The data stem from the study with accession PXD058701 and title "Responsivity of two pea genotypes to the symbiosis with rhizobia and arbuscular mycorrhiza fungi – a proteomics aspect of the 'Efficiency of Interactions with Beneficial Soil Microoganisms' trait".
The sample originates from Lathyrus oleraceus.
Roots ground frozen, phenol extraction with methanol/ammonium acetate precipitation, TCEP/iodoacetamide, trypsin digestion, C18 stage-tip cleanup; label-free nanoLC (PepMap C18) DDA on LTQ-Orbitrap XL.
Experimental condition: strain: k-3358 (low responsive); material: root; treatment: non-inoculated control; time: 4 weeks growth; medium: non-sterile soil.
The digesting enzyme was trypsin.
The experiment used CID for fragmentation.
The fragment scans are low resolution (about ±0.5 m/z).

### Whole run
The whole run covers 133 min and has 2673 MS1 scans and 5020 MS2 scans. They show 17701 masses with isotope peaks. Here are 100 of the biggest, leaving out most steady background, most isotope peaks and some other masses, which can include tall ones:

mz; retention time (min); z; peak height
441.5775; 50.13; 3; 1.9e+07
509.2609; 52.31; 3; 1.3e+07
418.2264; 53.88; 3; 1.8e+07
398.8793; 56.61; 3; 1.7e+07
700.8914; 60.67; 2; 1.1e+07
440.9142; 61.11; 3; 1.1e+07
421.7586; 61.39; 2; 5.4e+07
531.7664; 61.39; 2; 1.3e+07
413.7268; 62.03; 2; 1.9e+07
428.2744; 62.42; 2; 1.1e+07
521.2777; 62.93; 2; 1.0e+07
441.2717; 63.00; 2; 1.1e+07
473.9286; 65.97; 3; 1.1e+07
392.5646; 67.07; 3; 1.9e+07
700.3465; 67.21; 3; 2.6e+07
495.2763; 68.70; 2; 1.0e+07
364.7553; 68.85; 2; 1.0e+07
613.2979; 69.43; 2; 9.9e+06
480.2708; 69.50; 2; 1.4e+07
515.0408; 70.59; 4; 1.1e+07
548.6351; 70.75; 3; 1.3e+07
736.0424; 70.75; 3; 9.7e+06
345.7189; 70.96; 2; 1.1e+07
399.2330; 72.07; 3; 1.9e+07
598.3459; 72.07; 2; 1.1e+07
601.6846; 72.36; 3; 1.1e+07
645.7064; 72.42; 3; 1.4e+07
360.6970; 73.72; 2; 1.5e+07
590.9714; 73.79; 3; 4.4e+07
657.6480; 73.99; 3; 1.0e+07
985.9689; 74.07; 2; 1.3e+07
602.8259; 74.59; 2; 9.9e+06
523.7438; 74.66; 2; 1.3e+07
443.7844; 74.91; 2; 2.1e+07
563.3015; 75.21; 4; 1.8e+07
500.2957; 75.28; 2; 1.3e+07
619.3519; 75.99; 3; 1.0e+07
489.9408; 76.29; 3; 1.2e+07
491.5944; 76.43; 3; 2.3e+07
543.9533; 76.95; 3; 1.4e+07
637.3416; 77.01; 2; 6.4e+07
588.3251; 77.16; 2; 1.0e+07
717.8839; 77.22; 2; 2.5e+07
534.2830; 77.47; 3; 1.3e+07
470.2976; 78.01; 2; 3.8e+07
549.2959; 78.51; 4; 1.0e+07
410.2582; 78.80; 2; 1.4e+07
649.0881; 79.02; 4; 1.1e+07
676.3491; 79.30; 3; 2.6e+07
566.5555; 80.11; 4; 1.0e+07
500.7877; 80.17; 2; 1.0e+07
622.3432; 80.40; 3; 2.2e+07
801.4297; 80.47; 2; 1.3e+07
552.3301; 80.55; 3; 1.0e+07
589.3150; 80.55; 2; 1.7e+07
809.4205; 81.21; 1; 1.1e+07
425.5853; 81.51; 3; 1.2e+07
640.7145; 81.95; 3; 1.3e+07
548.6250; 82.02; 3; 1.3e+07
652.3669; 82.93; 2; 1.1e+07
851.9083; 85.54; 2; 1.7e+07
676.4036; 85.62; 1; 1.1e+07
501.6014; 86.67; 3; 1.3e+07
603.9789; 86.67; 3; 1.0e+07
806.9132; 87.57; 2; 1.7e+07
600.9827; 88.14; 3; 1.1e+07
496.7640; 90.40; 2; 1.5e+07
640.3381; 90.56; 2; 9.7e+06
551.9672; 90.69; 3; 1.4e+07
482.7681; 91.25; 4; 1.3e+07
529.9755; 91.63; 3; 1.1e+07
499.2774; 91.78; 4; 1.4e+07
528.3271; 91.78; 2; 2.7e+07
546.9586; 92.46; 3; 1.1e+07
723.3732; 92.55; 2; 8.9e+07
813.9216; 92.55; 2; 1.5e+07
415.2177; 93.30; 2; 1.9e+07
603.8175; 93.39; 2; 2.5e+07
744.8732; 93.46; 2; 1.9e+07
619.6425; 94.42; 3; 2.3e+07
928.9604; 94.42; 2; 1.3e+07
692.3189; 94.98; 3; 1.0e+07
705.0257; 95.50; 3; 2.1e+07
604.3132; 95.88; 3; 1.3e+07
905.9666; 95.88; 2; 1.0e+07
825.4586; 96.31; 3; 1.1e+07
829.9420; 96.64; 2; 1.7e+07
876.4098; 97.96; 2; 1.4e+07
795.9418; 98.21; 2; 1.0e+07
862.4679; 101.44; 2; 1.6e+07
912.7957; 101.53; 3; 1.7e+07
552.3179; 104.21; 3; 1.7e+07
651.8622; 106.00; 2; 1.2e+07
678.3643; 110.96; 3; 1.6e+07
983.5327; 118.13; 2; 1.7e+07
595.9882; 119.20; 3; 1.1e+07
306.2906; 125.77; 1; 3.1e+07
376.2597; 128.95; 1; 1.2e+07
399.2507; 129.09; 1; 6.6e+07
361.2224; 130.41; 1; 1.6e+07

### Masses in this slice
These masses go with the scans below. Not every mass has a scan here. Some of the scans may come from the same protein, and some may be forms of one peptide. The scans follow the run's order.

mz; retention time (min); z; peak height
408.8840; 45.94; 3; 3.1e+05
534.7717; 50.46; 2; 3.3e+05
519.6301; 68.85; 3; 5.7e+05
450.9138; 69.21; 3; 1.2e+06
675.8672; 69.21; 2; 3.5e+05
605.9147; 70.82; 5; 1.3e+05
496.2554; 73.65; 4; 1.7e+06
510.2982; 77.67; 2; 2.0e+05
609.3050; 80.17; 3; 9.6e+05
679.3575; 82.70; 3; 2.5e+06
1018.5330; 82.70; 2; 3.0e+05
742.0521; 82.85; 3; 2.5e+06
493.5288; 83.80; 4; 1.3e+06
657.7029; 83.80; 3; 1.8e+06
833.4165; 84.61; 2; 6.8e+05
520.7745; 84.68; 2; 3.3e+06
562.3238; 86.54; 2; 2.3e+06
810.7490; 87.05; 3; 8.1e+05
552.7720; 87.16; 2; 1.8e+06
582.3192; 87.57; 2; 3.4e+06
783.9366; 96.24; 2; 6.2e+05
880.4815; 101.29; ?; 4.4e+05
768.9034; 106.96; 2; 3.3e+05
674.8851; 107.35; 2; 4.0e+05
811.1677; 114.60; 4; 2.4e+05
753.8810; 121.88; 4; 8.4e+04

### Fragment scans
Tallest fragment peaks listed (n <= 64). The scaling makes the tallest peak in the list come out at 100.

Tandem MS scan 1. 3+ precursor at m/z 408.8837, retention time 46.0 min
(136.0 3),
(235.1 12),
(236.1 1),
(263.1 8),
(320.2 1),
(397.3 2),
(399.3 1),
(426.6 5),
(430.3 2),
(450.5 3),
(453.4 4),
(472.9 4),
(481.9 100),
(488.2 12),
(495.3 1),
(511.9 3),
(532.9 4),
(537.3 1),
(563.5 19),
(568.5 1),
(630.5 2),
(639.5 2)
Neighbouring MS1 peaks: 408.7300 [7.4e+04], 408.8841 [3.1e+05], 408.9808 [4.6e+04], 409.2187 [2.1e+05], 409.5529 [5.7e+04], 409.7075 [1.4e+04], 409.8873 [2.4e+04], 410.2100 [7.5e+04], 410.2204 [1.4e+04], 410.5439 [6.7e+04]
Candidate sequences: {"VYGPTYGSPKR": "likely, 80%", "something else": "long shot, 20%"}
From: glutathione transferase (KIW84_055426, A0A9D5AFS8), if the peptide is right
Peak labels: 481.9 y9++, 563.5 y10++, 263.1 b2, 472.9 y9-H2O++, 235.1 a2, 136.0 Y immonium

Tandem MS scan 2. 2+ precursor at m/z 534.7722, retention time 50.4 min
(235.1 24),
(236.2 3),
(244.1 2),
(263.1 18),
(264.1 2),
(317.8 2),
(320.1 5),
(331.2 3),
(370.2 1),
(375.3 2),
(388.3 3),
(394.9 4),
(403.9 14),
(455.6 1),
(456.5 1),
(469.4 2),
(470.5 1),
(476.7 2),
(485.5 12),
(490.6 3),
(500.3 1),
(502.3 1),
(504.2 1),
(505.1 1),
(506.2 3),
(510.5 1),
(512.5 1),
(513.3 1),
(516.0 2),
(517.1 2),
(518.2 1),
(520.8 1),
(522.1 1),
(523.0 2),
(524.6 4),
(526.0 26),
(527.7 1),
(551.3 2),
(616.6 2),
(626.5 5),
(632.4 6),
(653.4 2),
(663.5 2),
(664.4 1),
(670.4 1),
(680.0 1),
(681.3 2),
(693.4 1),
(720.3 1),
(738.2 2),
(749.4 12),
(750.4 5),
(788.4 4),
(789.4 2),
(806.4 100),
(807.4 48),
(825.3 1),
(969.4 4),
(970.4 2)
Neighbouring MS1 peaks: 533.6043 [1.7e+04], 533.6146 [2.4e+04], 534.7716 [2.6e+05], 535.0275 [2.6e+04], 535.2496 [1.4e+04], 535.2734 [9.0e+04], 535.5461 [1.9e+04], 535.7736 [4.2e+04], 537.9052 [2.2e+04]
Candidate sequences: {"VYGPTYGSPK": "near certain, 99%"}
From: glutathione transferase (KIW84_055426, A0A9D5AFS8)
Peak labels: 331.2 y3, 388.3 y4, 749.4 y7, 375.3 y7++, 806.4 y8, 403.9 y8++, 969.4 y9, 485.5 y9++, 263.1 b2, 320.1 b3, 681.3 b6, 788.4 y8-H2O, 235.1 a2, 526.0 p-H2O++, 750.4 y7 13C, 807.4 y8 13C, 970.4 y9 13C

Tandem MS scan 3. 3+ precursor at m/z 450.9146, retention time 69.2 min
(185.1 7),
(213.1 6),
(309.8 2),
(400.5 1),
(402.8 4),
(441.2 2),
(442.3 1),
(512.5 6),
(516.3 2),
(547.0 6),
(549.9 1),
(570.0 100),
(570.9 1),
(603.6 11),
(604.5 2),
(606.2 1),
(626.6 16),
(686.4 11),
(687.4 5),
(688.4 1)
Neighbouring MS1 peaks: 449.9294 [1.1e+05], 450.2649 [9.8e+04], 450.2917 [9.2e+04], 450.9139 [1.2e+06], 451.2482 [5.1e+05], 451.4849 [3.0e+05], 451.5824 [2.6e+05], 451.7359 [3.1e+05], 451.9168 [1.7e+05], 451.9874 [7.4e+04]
Candidate sequences: {"VLDIYEDRLSK": "near certain, 99%"}
From: glutathione transferase (KIW84_055426, A0A9D5AFS8)
Peak labels: 512.5 y8++, 570.0 y9++, 626.6 y10++, 213.1 b2, 185.1 a2

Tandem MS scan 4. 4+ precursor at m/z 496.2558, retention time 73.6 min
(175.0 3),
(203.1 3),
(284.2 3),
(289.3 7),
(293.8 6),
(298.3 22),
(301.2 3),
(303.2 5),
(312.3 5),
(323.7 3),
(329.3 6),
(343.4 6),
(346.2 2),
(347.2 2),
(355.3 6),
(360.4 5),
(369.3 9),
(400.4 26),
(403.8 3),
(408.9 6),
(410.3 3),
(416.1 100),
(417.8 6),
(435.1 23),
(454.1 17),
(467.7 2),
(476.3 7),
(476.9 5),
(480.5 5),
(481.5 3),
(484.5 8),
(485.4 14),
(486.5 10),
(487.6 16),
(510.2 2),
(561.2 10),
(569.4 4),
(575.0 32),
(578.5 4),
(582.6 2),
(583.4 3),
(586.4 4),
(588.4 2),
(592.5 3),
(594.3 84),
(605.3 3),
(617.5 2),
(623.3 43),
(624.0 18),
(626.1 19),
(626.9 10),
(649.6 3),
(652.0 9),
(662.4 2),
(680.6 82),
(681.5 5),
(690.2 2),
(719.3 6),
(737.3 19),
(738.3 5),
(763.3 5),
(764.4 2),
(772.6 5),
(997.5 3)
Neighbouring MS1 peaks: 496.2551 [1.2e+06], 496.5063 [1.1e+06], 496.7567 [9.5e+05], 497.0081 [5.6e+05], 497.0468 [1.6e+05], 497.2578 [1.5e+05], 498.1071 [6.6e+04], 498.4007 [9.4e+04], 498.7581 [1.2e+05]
Candidate sequences: {"DSVHAIGGPYWNVPTGRR": "near certain, 99%"}
From: Peroxidase (KIW84_075354, A0A9D4VTQ5)
Peak labels: 586.4 y5, 400.4 y7++, 575.0 y9++, 416.1 y10+++, 652.0 y11++, 435.1 y11+++, 680.6 y12++, 454.1 y12+++, 772.6 y14++, 561.2 y15+++, 594.3 y16+++, 203.1 b2, 510.2 b5, 737.3 b8, 369.3 b8++, 417.8 b9++, 997.5 b10, 592.5 b11++, 569.4 y5-NH3, 284.2 b3-H2O, 605.3 b6-H2O, 662.4 b7-H2O, 623.3 b6 or y10++, 738.3 b8 13C

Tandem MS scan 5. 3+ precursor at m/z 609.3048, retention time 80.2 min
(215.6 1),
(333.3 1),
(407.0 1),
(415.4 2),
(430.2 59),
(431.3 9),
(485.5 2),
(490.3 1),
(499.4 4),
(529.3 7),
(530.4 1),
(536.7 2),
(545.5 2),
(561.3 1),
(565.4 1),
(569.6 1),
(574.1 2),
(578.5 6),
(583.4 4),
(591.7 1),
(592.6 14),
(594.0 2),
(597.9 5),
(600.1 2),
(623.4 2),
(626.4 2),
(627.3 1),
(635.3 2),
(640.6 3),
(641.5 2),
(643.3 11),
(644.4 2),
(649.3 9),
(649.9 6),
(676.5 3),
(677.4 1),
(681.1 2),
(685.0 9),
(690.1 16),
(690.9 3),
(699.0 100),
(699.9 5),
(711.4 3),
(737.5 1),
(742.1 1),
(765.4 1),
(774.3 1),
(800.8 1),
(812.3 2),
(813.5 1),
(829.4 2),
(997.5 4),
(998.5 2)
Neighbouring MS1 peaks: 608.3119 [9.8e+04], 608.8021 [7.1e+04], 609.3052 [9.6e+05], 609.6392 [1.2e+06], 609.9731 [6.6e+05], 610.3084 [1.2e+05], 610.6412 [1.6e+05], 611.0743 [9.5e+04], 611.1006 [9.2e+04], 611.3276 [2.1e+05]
Against scan 4, the neutral mass is about 156.10 Da lighter. The peaks in common include scan 4's b10 and b11++. Moved by the same mass: that scan's y5 to 430.2 (y4 here).
Candidate sequences: {"DSVHAIGGPYWNVPTGR": "near certain, 99%"}
From: Peroxidase (KIW84_075354, A0A9D4VTQ5)
Peak labels: 430.2 y4, 529.3 y5, 643.3 y6, 829.4 y7, 415.4 y7++, 623.4 b6, 997.5 b10, 499.4 b10++, 592.6 b11++, 649.3 b12++, 699.0 b13++, 583.4 b11-H2O++, 690.1 b13-H2O++ or b13-NH3++, 431.3 y4 13C, 530.4 y5 13C, 644.4 y6 13C, 998.5 b10 13C

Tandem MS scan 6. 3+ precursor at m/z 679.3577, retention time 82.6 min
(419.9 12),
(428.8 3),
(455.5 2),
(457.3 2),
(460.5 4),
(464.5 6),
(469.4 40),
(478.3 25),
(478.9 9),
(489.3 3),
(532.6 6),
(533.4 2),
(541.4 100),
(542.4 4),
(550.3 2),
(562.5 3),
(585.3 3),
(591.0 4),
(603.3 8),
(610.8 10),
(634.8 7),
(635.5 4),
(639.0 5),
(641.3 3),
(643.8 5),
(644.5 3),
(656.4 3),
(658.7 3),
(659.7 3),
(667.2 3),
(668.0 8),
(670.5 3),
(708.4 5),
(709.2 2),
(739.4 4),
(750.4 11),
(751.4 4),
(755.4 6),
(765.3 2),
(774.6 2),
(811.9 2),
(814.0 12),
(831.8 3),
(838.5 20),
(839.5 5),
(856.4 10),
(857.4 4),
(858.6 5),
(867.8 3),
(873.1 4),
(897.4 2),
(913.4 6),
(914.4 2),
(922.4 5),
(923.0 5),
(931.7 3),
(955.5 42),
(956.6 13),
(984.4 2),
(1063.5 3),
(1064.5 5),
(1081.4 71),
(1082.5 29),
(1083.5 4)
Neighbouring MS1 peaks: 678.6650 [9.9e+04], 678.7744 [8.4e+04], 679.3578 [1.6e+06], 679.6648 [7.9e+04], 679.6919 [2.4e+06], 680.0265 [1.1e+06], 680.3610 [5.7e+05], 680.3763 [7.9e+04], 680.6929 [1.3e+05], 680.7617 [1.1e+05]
Candidate sequences: {"TIRDAVVTVPAYFNDAQR": "near certain, 99%"}
From: Luminal-binding protein 4 (KIW84_070671, A0A9D4ZUR5)
Peak labels: 489.3 y4, 603.3 y5, 750.4 y6, 913.4 y7, 984.4 y8, 1081.4 y9, 541.4 y9++, 641.3 y11++, 656.4 b6, 755.4 b7, 856.4 b8, 955.5 b9, 478.3 b9++, 643.8 b12++, 585.3 y5-H2O, 838.5 b8-H2O, 419.9 b8-H2O++, 469.4 b9-H2O++, 751.4 y6 13C, 857.4 b8 13C, 914.4 y7 13C, 956.6 b9 13C, 1082.5 y9 13C

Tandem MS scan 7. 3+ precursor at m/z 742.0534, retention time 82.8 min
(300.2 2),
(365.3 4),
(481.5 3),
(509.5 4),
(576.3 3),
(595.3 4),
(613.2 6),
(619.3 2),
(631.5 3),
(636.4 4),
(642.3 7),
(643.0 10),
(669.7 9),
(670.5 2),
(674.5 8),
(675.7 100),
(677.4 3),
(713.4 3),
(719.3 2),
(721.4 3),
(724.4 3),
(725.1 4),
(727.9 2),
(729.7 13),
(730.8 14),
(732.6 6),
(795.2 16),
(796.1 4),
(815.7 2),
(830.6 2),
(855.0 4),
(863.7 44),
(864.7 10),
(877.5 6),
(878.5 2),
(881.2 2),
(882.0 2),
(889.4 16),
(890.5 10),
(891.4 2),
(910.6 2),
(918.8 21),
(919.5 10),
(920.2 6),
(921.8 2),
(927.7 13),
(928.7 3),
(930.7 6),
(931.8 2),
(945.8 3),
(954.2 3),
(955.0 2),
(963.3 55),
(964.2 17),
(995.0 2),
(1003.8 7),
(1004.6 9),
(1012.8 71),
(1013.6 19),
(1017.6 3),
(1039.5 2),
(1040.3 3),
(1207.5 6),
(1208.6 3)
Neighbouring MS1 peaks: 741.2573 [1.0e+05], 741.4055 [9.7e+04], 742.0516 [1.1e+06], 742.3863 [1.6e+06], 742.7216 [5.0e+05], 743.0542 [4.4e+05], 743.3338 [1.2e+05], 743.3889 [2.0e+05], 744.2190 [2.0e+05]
Candidate sequences: {"SIVAQHLQSNEKFFTEFAK": "near certain, 99%"}
From: Peroxidase (KIW84_075354, A0A9D4VTQ5)
Peak labels: 365.3 y3, 889.4 y7, 1017.6 y8, 674.5 y11++, 795.2 y13++, 863.7 y14++, 927.7 y15++, 963.3 y16++, 1012.8 y17++, 675.7 y17+++, 300.2 b3, 877.5 b8, 1207.5 b11, 1039.5 b18++, 724.4 y6-H2O, 619.3 b6-NH3, 729.7 y12-H2O++ or y12-NH3++, 918.8 y15-H2O++ or y15-NH3++, 878.5 b8 13C, 890.5 y7 13C, 1208.6 b11 13C

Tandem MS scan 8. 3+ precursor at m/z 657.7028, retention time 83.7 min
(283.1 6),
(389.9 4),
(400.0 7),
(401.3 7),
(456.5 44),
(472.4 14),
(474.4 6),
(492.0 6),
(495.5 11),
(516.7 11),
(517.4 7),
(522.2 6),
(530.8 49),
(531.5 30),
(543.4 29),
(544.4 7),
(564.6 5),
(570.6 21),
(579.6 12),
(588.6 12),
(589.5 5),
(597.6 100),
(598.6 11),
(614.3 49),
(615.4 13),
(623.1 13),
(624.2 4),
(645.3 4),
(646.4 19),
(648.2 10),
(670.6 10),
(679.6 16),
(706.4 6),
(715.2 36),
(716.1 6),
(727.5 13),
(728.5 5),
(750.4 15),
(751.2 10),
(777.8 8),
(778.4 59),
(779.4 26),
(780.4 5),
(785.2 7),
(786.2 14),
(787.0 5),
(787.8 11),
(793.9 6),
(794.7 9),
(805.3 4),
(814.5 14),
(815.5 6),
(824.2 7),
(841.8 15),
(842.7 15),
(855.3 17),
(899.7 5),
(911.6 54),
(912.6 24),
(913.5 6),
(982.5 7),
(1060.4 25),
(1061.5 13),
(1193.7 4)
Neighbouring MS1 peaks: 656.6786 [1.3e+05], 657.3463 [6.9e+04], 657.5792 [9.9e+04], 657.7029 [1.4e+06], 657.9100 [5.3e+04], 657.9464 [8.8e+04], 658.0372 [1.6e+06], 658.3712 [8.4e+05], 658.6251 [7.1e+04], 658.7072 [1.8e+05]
Candidate sequences: {"YVHQHIPNAPSLAAALIR": "near certain, 99%"}
From: Peroxidase (KIW84_075354, A0A9D4VTQ5)
Peak labels: 401.3 y3, 472.4 y4, 543.4 y5, 614.3 y6, 727.5 y7, 814.5 y8, 911.6 y9, 456.5 y9++, 982.5 y10, 492.0 y10++, 1193.7 y12, 597.6 y12++, 855.3 y16++, 778.4 b6, 389.9 b6++, 495.5 b8++, 1060.4 b9, 530.8 b9++, 579.6 b10++, 623.1 b11++, 679.6 b12++, 715.2 b13++, 786.2 b15++, 842.7 b16++, 570.6 y16+++ or b10-H2O++, 750.4 b14++ or a6, 544.4 y5 13C, 615.4 y6 13C, 728.5 y7 13C, 779.4 b6 13C, 815.5 y8 13C, 912.6 y9 13C, 1061.5 b9 13C

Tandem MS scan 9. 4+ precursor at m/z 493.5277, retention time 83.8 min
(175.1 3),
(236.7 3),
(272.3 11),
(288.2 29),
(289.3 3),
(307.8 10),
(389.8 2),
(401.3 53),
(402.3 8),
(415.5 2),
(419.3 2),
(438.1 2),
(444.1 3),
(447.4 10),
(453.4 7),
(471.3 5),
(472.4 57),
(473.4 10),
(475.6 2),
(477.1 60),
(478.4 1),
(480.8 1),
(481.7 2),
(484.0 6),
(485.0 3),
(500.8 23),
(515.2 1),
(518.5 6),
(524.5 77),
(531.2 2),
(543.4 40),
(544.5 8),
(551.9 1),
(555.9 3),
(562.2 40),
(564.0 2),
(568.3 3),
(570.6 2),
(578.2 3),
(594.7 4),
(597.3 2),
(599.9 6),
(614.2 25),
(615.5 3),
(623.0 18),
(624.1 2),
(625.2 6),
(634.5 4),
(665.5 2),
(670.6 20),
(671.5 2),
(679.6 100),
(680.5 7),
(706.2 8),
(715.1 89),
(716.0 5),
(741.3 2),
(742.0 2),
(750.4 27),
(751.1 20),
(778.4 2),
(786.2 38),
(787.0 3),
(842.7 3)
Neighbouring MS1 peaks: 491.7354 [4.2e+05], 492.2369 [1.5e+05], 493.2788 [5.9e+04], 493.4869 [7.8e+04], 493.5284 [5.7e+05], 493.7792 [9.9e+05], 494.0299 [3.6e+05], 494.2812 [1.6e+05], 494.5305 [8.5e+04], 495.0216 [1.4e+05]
Same neutral mass as scan 8, at another charge and at about the same time. The peaks in common include that scan's b11++, b12++, b13++, b15++, b16++, y3, y4 and y5.
Candidate sequences: {"YVHQHIPNAPSLAAALIR": "near certain, 99%"}
From: Peroxidase (KIW84_075354, A0A9D4VTQ5)
Peak labels: 175.1 y1, 288.2 y2, 401.3 y3, 472.4 y4, 236.7 y4++, 543.4 y5, 272.3 y5++, 307.8 y6++, 778.4 b6, 623.0 b11++, 679.6 b12++, 715.1 b13++, 477.1 b13+++, 500.8 b14+++, 786.2 b15++, 524.5 b15+++, 842.7 b16++, 562.2 b16+++, 670.6 b12-H2O++, 706.2 b13-H2O++, 447.4 y9-H2O++ or b12-H2O+++, 750.4 b14++ or a6, 402.3 y3 13C, 473.4 y4 13C, 544.5 y5 13C

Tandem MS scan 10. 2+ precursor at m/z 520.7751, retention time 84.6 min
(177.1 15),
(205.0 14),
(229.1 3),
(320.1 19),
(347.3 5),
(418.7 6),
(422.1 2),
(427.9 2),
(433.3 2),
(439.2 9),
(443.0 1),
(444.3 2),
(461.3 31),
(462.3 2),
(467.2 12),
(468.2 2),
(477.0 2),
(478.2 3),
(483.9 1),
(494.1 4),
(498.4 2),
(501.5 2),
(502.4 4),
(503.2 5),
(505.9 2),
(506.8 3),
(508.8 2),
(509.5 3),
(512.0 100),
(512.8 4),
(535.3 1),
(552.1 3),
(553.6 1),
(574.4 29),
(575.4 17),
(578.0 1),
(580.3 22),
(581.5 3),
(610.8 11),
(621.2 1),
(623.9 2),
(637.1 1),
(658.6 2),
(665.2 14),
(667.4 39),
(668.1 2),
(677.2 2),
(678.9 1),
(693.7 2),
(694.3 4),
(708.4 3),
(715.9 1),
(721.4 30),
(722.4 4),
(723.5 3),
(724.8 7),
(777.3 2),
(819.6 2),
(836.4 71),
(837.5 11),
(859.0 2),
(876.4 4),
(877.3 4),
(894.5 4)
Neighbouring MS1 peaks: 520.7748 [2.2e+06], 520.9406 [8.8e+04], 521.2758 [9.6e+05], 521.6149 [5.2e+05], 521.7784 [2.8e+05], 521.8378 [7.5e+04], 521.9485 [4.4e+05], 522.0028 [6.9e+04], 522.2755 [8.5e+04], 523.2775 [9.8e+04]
Candidate sequences: {"GFDFINTVK": "near certain, 99%"}
From: Peroxidase (KIW84_075354, A0A9D4VTQ5)
Peak labels: 347.3 y3, 461.3 y4, 574.4 y5, 721.4 y6, 836.4 y7, 418.7 y7++, 205.0 b2, 320.1 b3, 467.2 b4, 580.3 b5, 694.3 b6, 894.5 b8, 229.1 y2-NH3, 876.4 b8-H2O, 177.1 a2, 439.2 a4, 512.0 p-H2O++, 462.3 y4 13C, 468.2 b4 13C, 722.4 y6 13C, 837.5 y7 13C

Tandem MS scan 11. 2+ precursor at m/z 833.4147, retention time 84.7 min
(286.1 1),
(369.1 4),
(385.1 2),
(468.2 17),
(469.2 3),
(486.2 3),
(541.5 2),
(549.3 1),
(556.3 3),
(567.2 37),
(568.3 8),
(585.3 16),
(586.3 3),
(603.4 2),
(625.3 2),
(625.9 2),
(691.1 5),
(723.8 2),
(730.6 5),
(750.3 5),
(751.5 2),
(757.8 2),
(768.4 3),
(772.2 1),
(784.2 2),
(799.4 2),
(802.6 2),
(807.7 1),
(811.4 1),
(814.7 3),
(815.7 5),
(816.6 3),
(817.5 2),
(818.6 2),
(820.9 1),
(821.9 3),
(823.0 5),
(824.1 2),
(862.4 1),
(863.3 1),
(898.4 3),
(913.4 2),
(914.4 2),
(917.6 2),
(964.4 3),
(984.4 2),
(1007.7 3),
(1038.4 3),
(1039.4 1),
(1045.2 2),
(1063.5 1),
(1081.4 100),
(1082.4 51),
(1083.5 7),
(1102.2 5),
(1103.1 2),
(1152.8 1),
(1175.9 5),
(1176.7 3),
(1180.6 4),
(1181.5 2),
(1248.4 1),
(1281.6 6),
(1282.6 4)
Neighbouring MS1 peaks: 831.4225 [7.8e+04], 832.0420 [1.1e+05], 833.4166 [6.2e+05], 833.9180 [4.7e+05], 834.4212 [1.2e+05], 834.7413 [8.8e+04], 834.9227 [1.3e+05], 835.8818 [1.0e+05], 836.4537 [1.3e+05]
Relative to scan 6, this peptide measures about 370.24 Da lighter. Shared peaks include that scan's y6, y7 and y9. Shifted by that mass: scan 6's b7 to 385.1 (b4 here), b8 to 486.2 (b5 here), b9 to 585.3 (b6 here).
Candidate sequences: {"DAVVTVPAYFNDAQR": "near certain, 99%"}
From: Luminal-binding protein 4 (KIW84_070671, A0A9D4ZUR5)
Peak labels: 750.3 y6, 913.4 y7, 1081.4 y9, 1180.6 y10, 1281.6 y11, 385.1 b4, 486.2 b5, 585.3 b6, 468.2 b5-H2O, 567.2 b6-H2O, 898.4 b9-H2O, 568.3 b6-H2O 13C, 914.4 y7 13C, 1082.4 y9 13C, 1181.5 y10 13C, 1282.6 y11 13C

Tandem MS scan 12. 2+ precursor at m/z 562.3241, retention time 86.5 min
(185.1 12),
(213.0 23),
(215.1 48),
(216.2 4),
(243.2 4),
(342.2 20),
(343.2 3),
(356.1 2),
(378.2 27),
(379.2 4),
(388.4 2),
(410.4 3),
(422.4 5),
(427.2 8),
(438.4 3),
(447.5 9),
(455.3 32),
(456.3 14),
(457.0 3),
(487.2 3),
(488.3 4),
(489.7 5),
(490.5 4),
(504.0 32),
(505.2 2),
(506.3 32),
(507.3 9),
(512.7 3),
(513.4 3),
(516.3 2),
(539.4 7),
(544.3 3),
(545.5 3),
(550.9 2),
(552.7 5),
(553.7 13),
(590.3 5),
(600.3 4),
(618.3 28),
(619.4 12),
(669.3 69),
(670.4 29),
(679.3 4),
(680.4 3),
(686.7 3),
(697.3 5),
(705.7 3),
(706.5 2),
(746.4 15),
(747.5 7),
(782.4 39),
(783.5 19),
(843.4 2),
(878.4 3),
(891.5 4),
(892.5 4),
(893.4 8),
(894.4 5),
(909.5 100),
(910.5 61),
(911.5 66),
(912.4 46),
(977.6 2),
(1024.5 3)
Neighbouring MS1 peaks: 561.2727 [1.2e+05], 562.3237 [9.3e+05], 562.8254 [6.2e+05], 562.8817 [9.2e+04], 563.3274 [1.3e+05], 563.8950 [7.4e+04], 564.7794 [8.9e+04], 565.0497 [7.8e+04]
Candidate sequences: {"VLELYKYPV": "near certain, 99%"}
From: glutathione transferase (KIW84_055426, A0A9D5AFS8)
Peak labels: 215.1 y2, 378.2 y3, 506.3 y4, 669.3 y5, 782.4 y6, 911.5 y7, 1024.5 y8, 213.0 b2, 342.2 b3, 455.3 b4, 618.3 b5, 746.4 b6, 909.5 b7, 488.3 y4-H2O, 893.4 y7-H2O, 600.3 b5-H2O, 891.5 b7-H2O, 892.5 b7-NH3, 185.1 a2, 427.2 a4, 590.3 a5, 504.0 b8++ or y8-H2O++, 379.2 y3 13C, 507.3 y4 13C, 619.4 b5 13C, 670.4 y5 13C, 747.5 b6 13C, 783.5 y6 13C, 910.5 b7 13C, 912.4 y7 13C

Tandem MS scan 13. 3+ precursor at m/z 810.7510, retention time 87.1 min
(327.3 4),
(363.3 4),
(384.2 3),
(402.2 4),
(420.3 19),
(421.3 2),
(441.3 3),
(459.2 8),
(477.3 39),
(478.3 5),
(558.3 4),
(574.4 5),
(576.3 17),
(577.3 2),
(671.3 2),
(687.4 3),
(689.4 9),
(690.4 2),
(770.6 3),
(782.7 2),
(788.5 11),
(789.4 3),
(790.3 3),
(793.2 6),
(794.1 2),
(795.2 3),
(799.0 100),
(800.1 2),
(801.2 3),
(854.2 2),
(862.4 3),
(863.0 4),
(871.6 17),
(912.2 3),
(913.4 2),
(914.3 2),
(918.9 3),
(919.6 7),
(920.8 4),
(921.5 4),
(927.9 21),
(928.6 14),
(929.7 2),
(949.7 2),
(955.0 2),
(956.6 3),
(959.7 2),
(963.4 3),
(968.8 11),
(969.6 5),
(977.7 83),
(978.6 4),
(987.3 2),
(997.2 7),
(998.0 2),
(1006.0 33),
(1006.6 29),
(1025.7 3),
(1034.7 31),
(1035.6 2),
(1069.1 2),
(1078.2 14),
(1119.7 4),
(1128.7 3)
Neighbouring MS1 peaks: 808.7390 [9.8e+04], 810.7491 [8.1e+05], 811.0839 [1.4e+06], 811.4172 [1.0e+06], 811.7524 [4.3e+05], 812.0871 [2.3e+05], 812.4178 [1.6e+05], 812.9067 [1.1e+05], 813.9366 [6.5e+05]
Candidate sequences: {"AMDDAGLQKNQIDEIVLVGGSTR": "very likely, 90%"}
From: Luminal-binding protein 4 (KIW84_070671, A0A9D4ZUR5)
Peak labels: 363.3 y3, 420.3 y4, 477.3 y5, 576.3 y6, 689.4 y7, 788.5 y8, 871.6 b16++, 927.9 b17++, 977.7 b18++, 1006.0 b19++, 1034.7 b20++, 1078.2 b21++, 402.2 y4-H2O, 459.2 y5-H2O, 558.3 y6-H2O, 968.8 b18-H2O++, 421.3 y4 13C, 478.3 y5 13C, 577.3 y6 13C, 690.4 y7 13C, 789.4 y8 13C

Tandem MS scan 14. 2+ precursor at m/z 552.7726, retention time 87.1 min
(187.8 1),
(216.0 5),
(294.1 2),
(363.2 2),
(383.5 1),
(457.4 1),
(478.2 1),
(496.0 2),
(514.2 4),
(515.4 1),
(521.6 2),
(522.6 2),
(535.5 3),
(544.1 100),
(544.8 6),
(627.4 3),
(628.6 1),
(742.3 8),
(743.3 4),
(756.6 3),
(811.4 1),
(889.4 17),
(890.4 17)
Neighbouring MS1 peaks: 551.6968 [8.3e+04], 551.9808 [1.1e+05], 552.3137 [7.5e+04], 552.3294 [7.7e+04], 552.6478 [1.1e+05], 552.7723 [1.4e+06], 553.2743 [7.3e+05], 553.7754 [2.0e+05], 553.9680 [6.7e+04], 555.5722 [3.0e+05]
Candidate sequences: {"NTFDLGYFK": "near certain, 99%"}
From: Peroxidase (KIW84_075354, A0A9D4VTQ5)
Peak labels: 294.1 y2, 514.2 y4, 627.4 y5, 742.3 y6, 889.4 y7, 216.0 b2, 478.2 b4, 811.4 b7, 544.1 p-H2O++, 628.6 y5 13C, 743.3 y6 13C

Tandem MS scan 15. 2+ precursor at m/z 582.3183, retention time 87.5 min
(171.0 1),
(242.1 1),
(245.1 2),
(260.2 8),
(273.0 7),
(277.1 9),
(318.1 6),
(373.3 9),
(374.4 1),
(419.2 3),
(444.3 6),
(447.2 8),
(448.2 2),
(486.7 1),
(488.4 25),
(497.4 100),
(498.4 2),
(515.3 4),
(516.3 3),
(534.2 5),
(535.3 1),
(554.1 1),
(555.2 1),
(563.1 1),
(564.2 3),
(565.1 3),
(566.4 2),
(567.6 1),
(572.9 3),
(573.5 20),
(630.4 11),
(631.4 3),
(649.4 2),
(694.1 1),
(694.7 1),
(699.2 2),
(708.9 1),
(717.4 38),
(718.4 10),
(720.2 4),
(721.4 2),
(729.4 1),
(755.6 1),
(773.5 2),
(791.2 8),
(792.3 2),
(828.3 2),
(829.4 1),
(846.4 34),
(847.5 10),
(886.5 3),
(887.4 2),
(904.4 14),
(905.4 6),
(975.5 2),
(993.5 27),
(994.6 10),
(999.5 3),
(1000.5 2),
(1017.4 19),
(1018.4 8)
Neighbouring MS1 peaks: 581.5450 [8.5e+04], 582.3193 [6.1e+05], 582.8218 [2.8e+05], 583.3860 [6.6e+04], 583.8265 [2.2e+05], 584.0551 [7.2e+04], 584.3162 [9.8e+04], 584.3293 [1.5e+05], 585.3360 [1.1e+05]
Candidate sequences: {"GLFESDAALLK": "near certain, 99%"}
From: Peroxidase (KIW84_075354, A0A9D4VTQ5)
Peak labels: 260.2 y2, 373.3 y3, 444.3 y4, 515.3 y5, 630.4 y6, 717.4 y7, 846.4 y8, 993.5 y9, 497.4 y9++, 318.1 b3, 447.2 b4, 534.2 b5, 649.4 b6, 720.2 b7, 791.2 b8, 904.4 b9, 1017.4 b10, 975.5 y9-H2O, 488.4 y9-H2O++, 886.5 b9-H2O, 999.5 b10-H2O, 419.2 a4, 573.5 p-H2O++, 374.4 y3 13C, 448.2 b4 13C, 535.3 b5 13C, 718.4 y7 13C, 721.4 b7 13C, 792.3 b8 13C, 847.5 y8 13C, 887.4 b9-H2O 13C, 905.4 b9 13C, 994.6 y9 13C, 1000.5 b10-H2O 13C, 1018.4 b10 13C

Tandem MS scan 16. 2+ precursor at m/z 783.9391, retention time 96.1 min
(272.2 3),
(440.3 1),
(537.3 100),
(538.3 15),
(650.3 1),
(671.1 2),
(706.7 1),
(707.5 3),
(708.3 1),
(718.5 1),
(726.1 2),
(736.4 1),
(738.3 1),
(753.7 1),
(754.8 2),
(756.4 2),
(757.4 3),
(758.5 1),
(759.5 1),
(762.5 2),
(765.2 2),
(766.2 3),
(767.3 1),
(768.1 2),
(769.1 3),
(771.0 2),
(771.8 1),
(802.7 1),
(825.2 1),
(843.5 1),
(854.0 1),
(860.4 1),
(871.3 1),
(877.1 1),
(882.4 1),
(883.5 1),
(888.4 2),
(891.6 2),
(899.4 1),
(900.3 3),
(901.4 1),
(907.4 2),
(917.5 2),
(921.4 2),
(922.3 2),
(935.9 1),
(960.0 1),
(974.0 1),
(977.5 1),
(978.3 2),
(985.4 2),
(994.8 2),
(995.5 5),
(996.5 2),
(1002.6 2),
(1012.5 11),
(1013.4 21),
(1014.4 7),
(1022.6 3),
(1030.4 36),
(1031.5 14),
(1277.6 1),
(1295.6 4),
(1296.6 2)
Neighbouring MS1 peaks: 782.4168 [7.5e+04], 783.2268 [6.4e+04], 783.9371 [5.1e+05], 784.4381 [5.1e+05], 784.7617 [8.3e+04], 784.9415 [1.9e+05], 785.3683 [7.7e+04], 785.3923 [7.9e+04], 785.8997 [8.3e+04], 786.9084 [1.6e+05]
Candidate sequences: {"LLGNFDLSGIPPAPR": "near certain, 99%"}
From: Luminal-binding protein 4 (KIW84_070671, A0A9D4ZUR5)
Peak labels: 272.2 y2, 537.3 y5, 707.5 y7, 907.4 y9, 1022.6 y10, 917.5 b9, 1030.4 b10, 1295.6 b13, 756.4 b7-NH3, 900.3 b9-NH3, 1012.5 b10-H2O, 1013.4 b10-NH3, 538.3 y5 13C, 708.3 y7 13C, 901.4 b9-NH3 13C, 1014.4 b10-NH3 13C, 1031.5 b10 13C, 1296.6 b13 13C

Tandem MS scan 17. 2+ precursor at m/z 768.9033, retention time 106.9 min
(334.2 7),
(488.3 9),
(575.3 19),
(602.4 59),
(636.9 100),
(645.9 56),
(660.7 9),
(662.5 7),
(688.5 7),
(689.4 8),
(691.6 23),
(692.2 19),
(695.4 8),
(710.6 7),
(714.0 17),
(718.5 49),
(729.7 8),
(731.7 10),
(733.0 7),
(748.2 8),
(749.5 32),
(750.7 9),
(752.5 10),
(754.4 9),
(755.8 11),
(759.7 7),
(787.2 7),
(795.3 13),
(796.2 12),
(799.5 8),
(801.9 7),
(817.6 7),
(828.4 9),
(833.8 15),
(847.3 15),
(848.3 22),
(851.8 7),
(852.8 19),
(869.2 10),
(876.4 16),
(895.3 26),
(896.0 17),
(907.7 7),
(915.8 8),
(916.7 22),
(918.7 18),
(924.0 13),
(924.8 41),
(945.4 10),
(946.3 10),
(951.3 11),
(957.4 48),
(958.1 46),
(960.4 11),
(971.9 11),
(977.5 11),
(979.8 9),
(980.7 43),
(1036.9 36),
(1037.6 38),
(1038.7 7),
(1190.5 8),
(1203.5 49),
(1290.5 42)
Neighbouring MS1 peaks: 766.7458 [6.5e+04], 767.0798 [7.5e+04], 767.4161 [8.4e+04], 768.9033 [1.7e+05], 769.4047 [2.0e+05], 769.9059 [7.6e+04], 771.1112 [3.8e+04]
Candidate sequences: {"VFSPEEVSAMILSK": "near certain, 99%"}
From: a variant or close relative of Luminal-binding protein 4 (KIW84_070671, A0A9D4ZUR5)
Peak labels: 662.5 y6, 749.5 y7, 848.3 y8, 977.5 y9, 1203.5 y11, 602.4 y11++, 1290.5 y12, 645.9 y12++, 334.2 b3, 689.4 b6, 1190.5 b11, 960.4 y9-NH3, 847.3 a8, 759.7 p-H2O++, 750.7 y7 13C

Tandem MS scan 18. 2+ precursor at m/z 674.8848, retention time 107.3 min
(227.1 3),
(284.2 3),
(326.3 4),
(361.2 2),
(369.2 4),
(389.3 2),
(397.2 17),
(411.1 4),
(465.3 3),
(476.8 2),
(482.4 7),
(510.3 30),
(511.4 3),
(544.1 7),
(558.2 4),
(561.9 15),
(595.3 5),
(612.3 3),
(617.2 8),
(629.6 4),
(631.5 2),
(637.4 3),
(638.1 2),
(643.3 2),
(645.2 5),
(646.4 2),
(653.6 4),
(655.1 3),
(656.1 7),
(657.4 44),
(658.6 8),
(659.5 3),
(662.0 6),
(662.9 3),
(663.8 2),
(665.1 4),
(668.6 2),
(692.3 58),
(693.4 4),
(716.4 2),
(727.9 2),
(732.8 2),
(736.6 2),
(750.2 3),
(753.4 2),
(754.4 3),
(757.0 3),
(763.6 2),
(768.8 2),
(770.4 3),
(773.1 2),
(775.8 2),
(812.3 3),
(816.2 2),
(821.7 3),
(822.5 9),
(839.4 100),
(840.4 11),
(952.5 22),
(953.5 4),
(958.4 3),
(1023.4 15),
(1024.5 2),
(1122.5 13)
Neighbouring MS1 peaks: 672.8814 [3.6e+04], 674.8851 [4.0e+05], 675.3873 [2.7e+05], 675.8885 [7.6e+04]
Candidate sequences: {"LIVAIFPSFGER": "near certain, 98%"}
From: Tryptophan synthase beta chain-like PALP domain-containing protein (KIW84_063981, A0A9D4WAX8)
Peak labels: 361.2 y3, 595.3 y5, 692.3 y6, 839.4 y7, 952.5 y8, 476.8 y8++, 1023.4 y9, 1122.5 y10, 561.9 y10++, 227.1 b2, 326.3 b3, 397.2 b4, 510.3 b5, 657.4 b6, 754.4 b7, 369.2 a4, 482.4 a5, 511.4 b5 13C, 693.4 y6 13C, 840.4 y7 13C, 953.5 y8 13C, 1024.5 y9 13C

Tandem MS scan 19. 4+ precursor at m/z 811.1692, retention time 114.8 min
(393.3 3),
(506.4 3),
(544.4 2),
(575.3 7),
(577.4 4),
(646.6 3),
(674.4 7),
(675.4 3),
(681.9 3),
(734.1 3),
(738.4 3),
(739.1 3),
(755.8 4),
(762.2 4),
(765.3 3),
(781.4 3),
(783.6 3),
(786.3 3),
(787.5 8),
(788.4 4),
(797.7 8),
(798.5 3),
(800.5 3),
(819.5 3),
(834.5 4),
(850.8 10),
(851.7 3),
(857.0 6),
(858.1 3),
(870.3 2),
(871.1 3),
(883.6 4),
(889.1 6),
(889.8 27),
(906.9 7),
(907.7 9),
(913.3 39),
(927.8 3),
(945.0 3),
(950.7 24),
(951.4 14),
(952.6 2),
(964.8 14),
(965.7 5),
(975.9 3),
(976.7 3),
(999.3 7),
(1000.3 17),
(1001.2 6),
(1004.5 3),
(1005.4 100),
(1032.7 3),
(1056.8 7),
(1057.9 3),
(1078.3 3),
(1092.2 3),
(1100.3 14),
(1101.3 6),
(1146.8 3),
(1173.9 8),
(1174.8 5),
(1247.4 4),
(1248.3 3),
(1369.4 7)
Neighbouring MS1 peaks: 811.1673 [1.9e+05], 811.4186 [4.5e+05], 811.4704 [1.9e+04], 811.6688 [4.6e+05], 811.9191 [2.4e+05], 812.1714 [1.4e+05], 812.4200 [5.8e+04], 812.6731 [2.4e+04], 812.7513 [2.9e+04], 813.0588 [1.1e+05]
Candidate sequences: {"TKYLAGDFFSLADLSHLAFGHYLVNQTGR": "near certain, 99%"}
From: glutathione transferase (KIW84_055426, A0A9D5AFS8)
Peak labels: 575.3 y5, 674.4 y6, 787.5 y7, 850.8 y15++, 964.8 y17++, 1000.3 y18++, 1056.8 y19++, 1100.3 y20++, 1173.9 y21++, 1247.4 y22++, 393.3 b3, 506.4 b4, 577.4 b5, 1078.3 b20++, 1146.8 b21++, 950.7 y8 or y26+++, 675.4 y6 13C, 788.4 y7 13C

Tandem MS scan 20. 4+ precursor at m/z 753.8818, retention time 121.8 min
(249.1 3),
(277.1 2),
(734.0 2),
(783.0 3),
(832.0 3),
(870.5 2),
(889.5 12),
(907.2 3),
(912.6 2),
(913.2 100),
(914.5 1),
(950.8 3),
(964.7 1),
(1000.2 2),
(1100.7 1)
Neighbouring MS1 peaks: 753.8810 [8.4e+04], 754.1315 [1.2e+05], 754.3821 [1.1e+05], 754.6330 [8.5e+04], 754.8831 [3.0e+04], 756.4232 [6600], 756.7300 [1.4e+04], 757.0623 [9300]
Candidate sequences: {"YLAGDFFSLADLSHLAFGHYLVNQTGR": "very likely, 90%"}
From: glutathione transferase (KIW84_055426, A0A9D5AFS8)
Peak labels: 907.2 y16++, 783.0 y21+++, 832.0 y22+++, 870.5 y23+++, 889.5 y24+++, 913.2 y25+++, 950.8 y26+++, 277.1 b2, 249.1 a2

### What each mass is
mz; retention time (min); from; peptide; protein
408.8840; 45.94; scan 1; VYGPTYGSPKR (uncertain); glutathione transferase (A0A9D5AFS8), if the peptide is right
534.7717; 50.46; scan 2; VYGPTYGSPK; glutathione transferase (A0A9D5AFS8)
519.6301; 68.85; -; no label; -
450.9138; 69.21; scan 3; VLDIYEDRLSK; glutathione transferase (A0A9D5AFS8)
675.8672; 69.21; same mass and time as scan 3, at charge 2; VLDIYEDRLSK; glutathione transferase (A0A9D5AFS8)
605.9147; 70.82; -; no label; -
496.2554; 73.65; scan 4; DSVHAIGGPYWNVPTGRR; Peroxidase (A0A9D4VTQ5)
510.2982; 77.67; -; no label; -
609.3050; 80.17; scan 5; DSVHAIGGPYWNVPTGR; Peroxidase (A0A9D4VTQ5)
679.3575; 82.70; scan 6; TIRDAVVTVPAYFNDAQR; Luminal-binding protein 4 (A0A9D4ZUR5)
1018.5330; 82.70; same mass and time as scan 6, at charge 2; TIRDAVVTVPAYFNDAQR; Luminal-binding protein 4 (A0A9D4ZUR5)
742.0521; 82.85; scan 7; SIVAQHLQSNEKFFTEFAK; Peroxidase (A0A9D4VTQ5)
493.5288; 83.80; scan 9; YVHQHIPNAPSLAAALIR; Peroxidase (A0A9D4VTQ5)
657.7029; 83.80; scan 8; YVHQHIPNAPSLAAALIR; Peroxidase (A0A9D4VTQ5)
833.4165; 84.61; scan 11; DAVVTVPAYFNDAQR; Luminal-binding protein 4 (A0A9D4ZUR5)
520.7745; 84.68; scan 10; GFDFINTVK; Peroxidase (A0A9D4VTQ5)
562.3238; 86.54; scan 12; VLELYKYPV; glutathione transferase (A0A9D5AFS8)
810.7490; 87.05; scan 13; AMDDAGLQKNQIDEIVLVGGSTR; Luminal-binding protein 4 (A0A9D4ZUR5)
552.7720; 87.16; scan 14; NTFDLGYFK; Peroxidase (A0A9D4VTQ5)
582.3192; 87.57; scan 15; GLFESDAALLK; Peroxidase (A0A9D4VTQ5)
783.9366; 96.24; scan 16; LLGNFDLSGIPPAPR; Luminal-binding protein 4 (A0A9D4ZUR5)
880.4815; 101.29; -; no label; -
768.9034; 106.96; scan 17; VFSPEEVSAMILSK; a variant or close relative of Luminal-binding protein 4 (A0A9D4ZUR5)
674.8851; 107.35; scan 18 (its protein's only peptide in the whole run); LIVAIFPSFGER; Tryptophan synthase beta chain-like PALP domain-containing protein (A0A9D4WAX8) (rests on one peptide)
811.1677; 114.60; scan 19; TKYLAGDFFSLADLSHLAFGHYLVNQTGR; glutathione transferase (A0A9D5AFS8)
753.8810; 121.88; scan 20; YLAGDFFSLADLSHLAFGHYLVNQTGR; glutathione transferase (A0A9D5AFS8)

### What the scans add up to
- Scans 2, 3, 12, 19 and 20: 5 peptides of glutathione transferase (KIW84_055426, A0A9D5AFS8). These scans cover residues 5-14, 132-171 and 197-205 of its 205 residues. Scan 1 may belong here too.
- Scans 4, 5, 7, 8, 9, 10, 14 and 15: 7 peptides of Peroxidase (KIW84_075354, A0A9D4VTQ5). These scans cover residues 44-61, 98-106, 129-146, 249-257, 264-274 and 280-298 of its 324 residues.
- Scans 6, 11, 13, 16 and 17: 5 peptides of Luminal-binding protein 4 (KIW84_070671, A0A9D4ZUR5) or of its close relatives.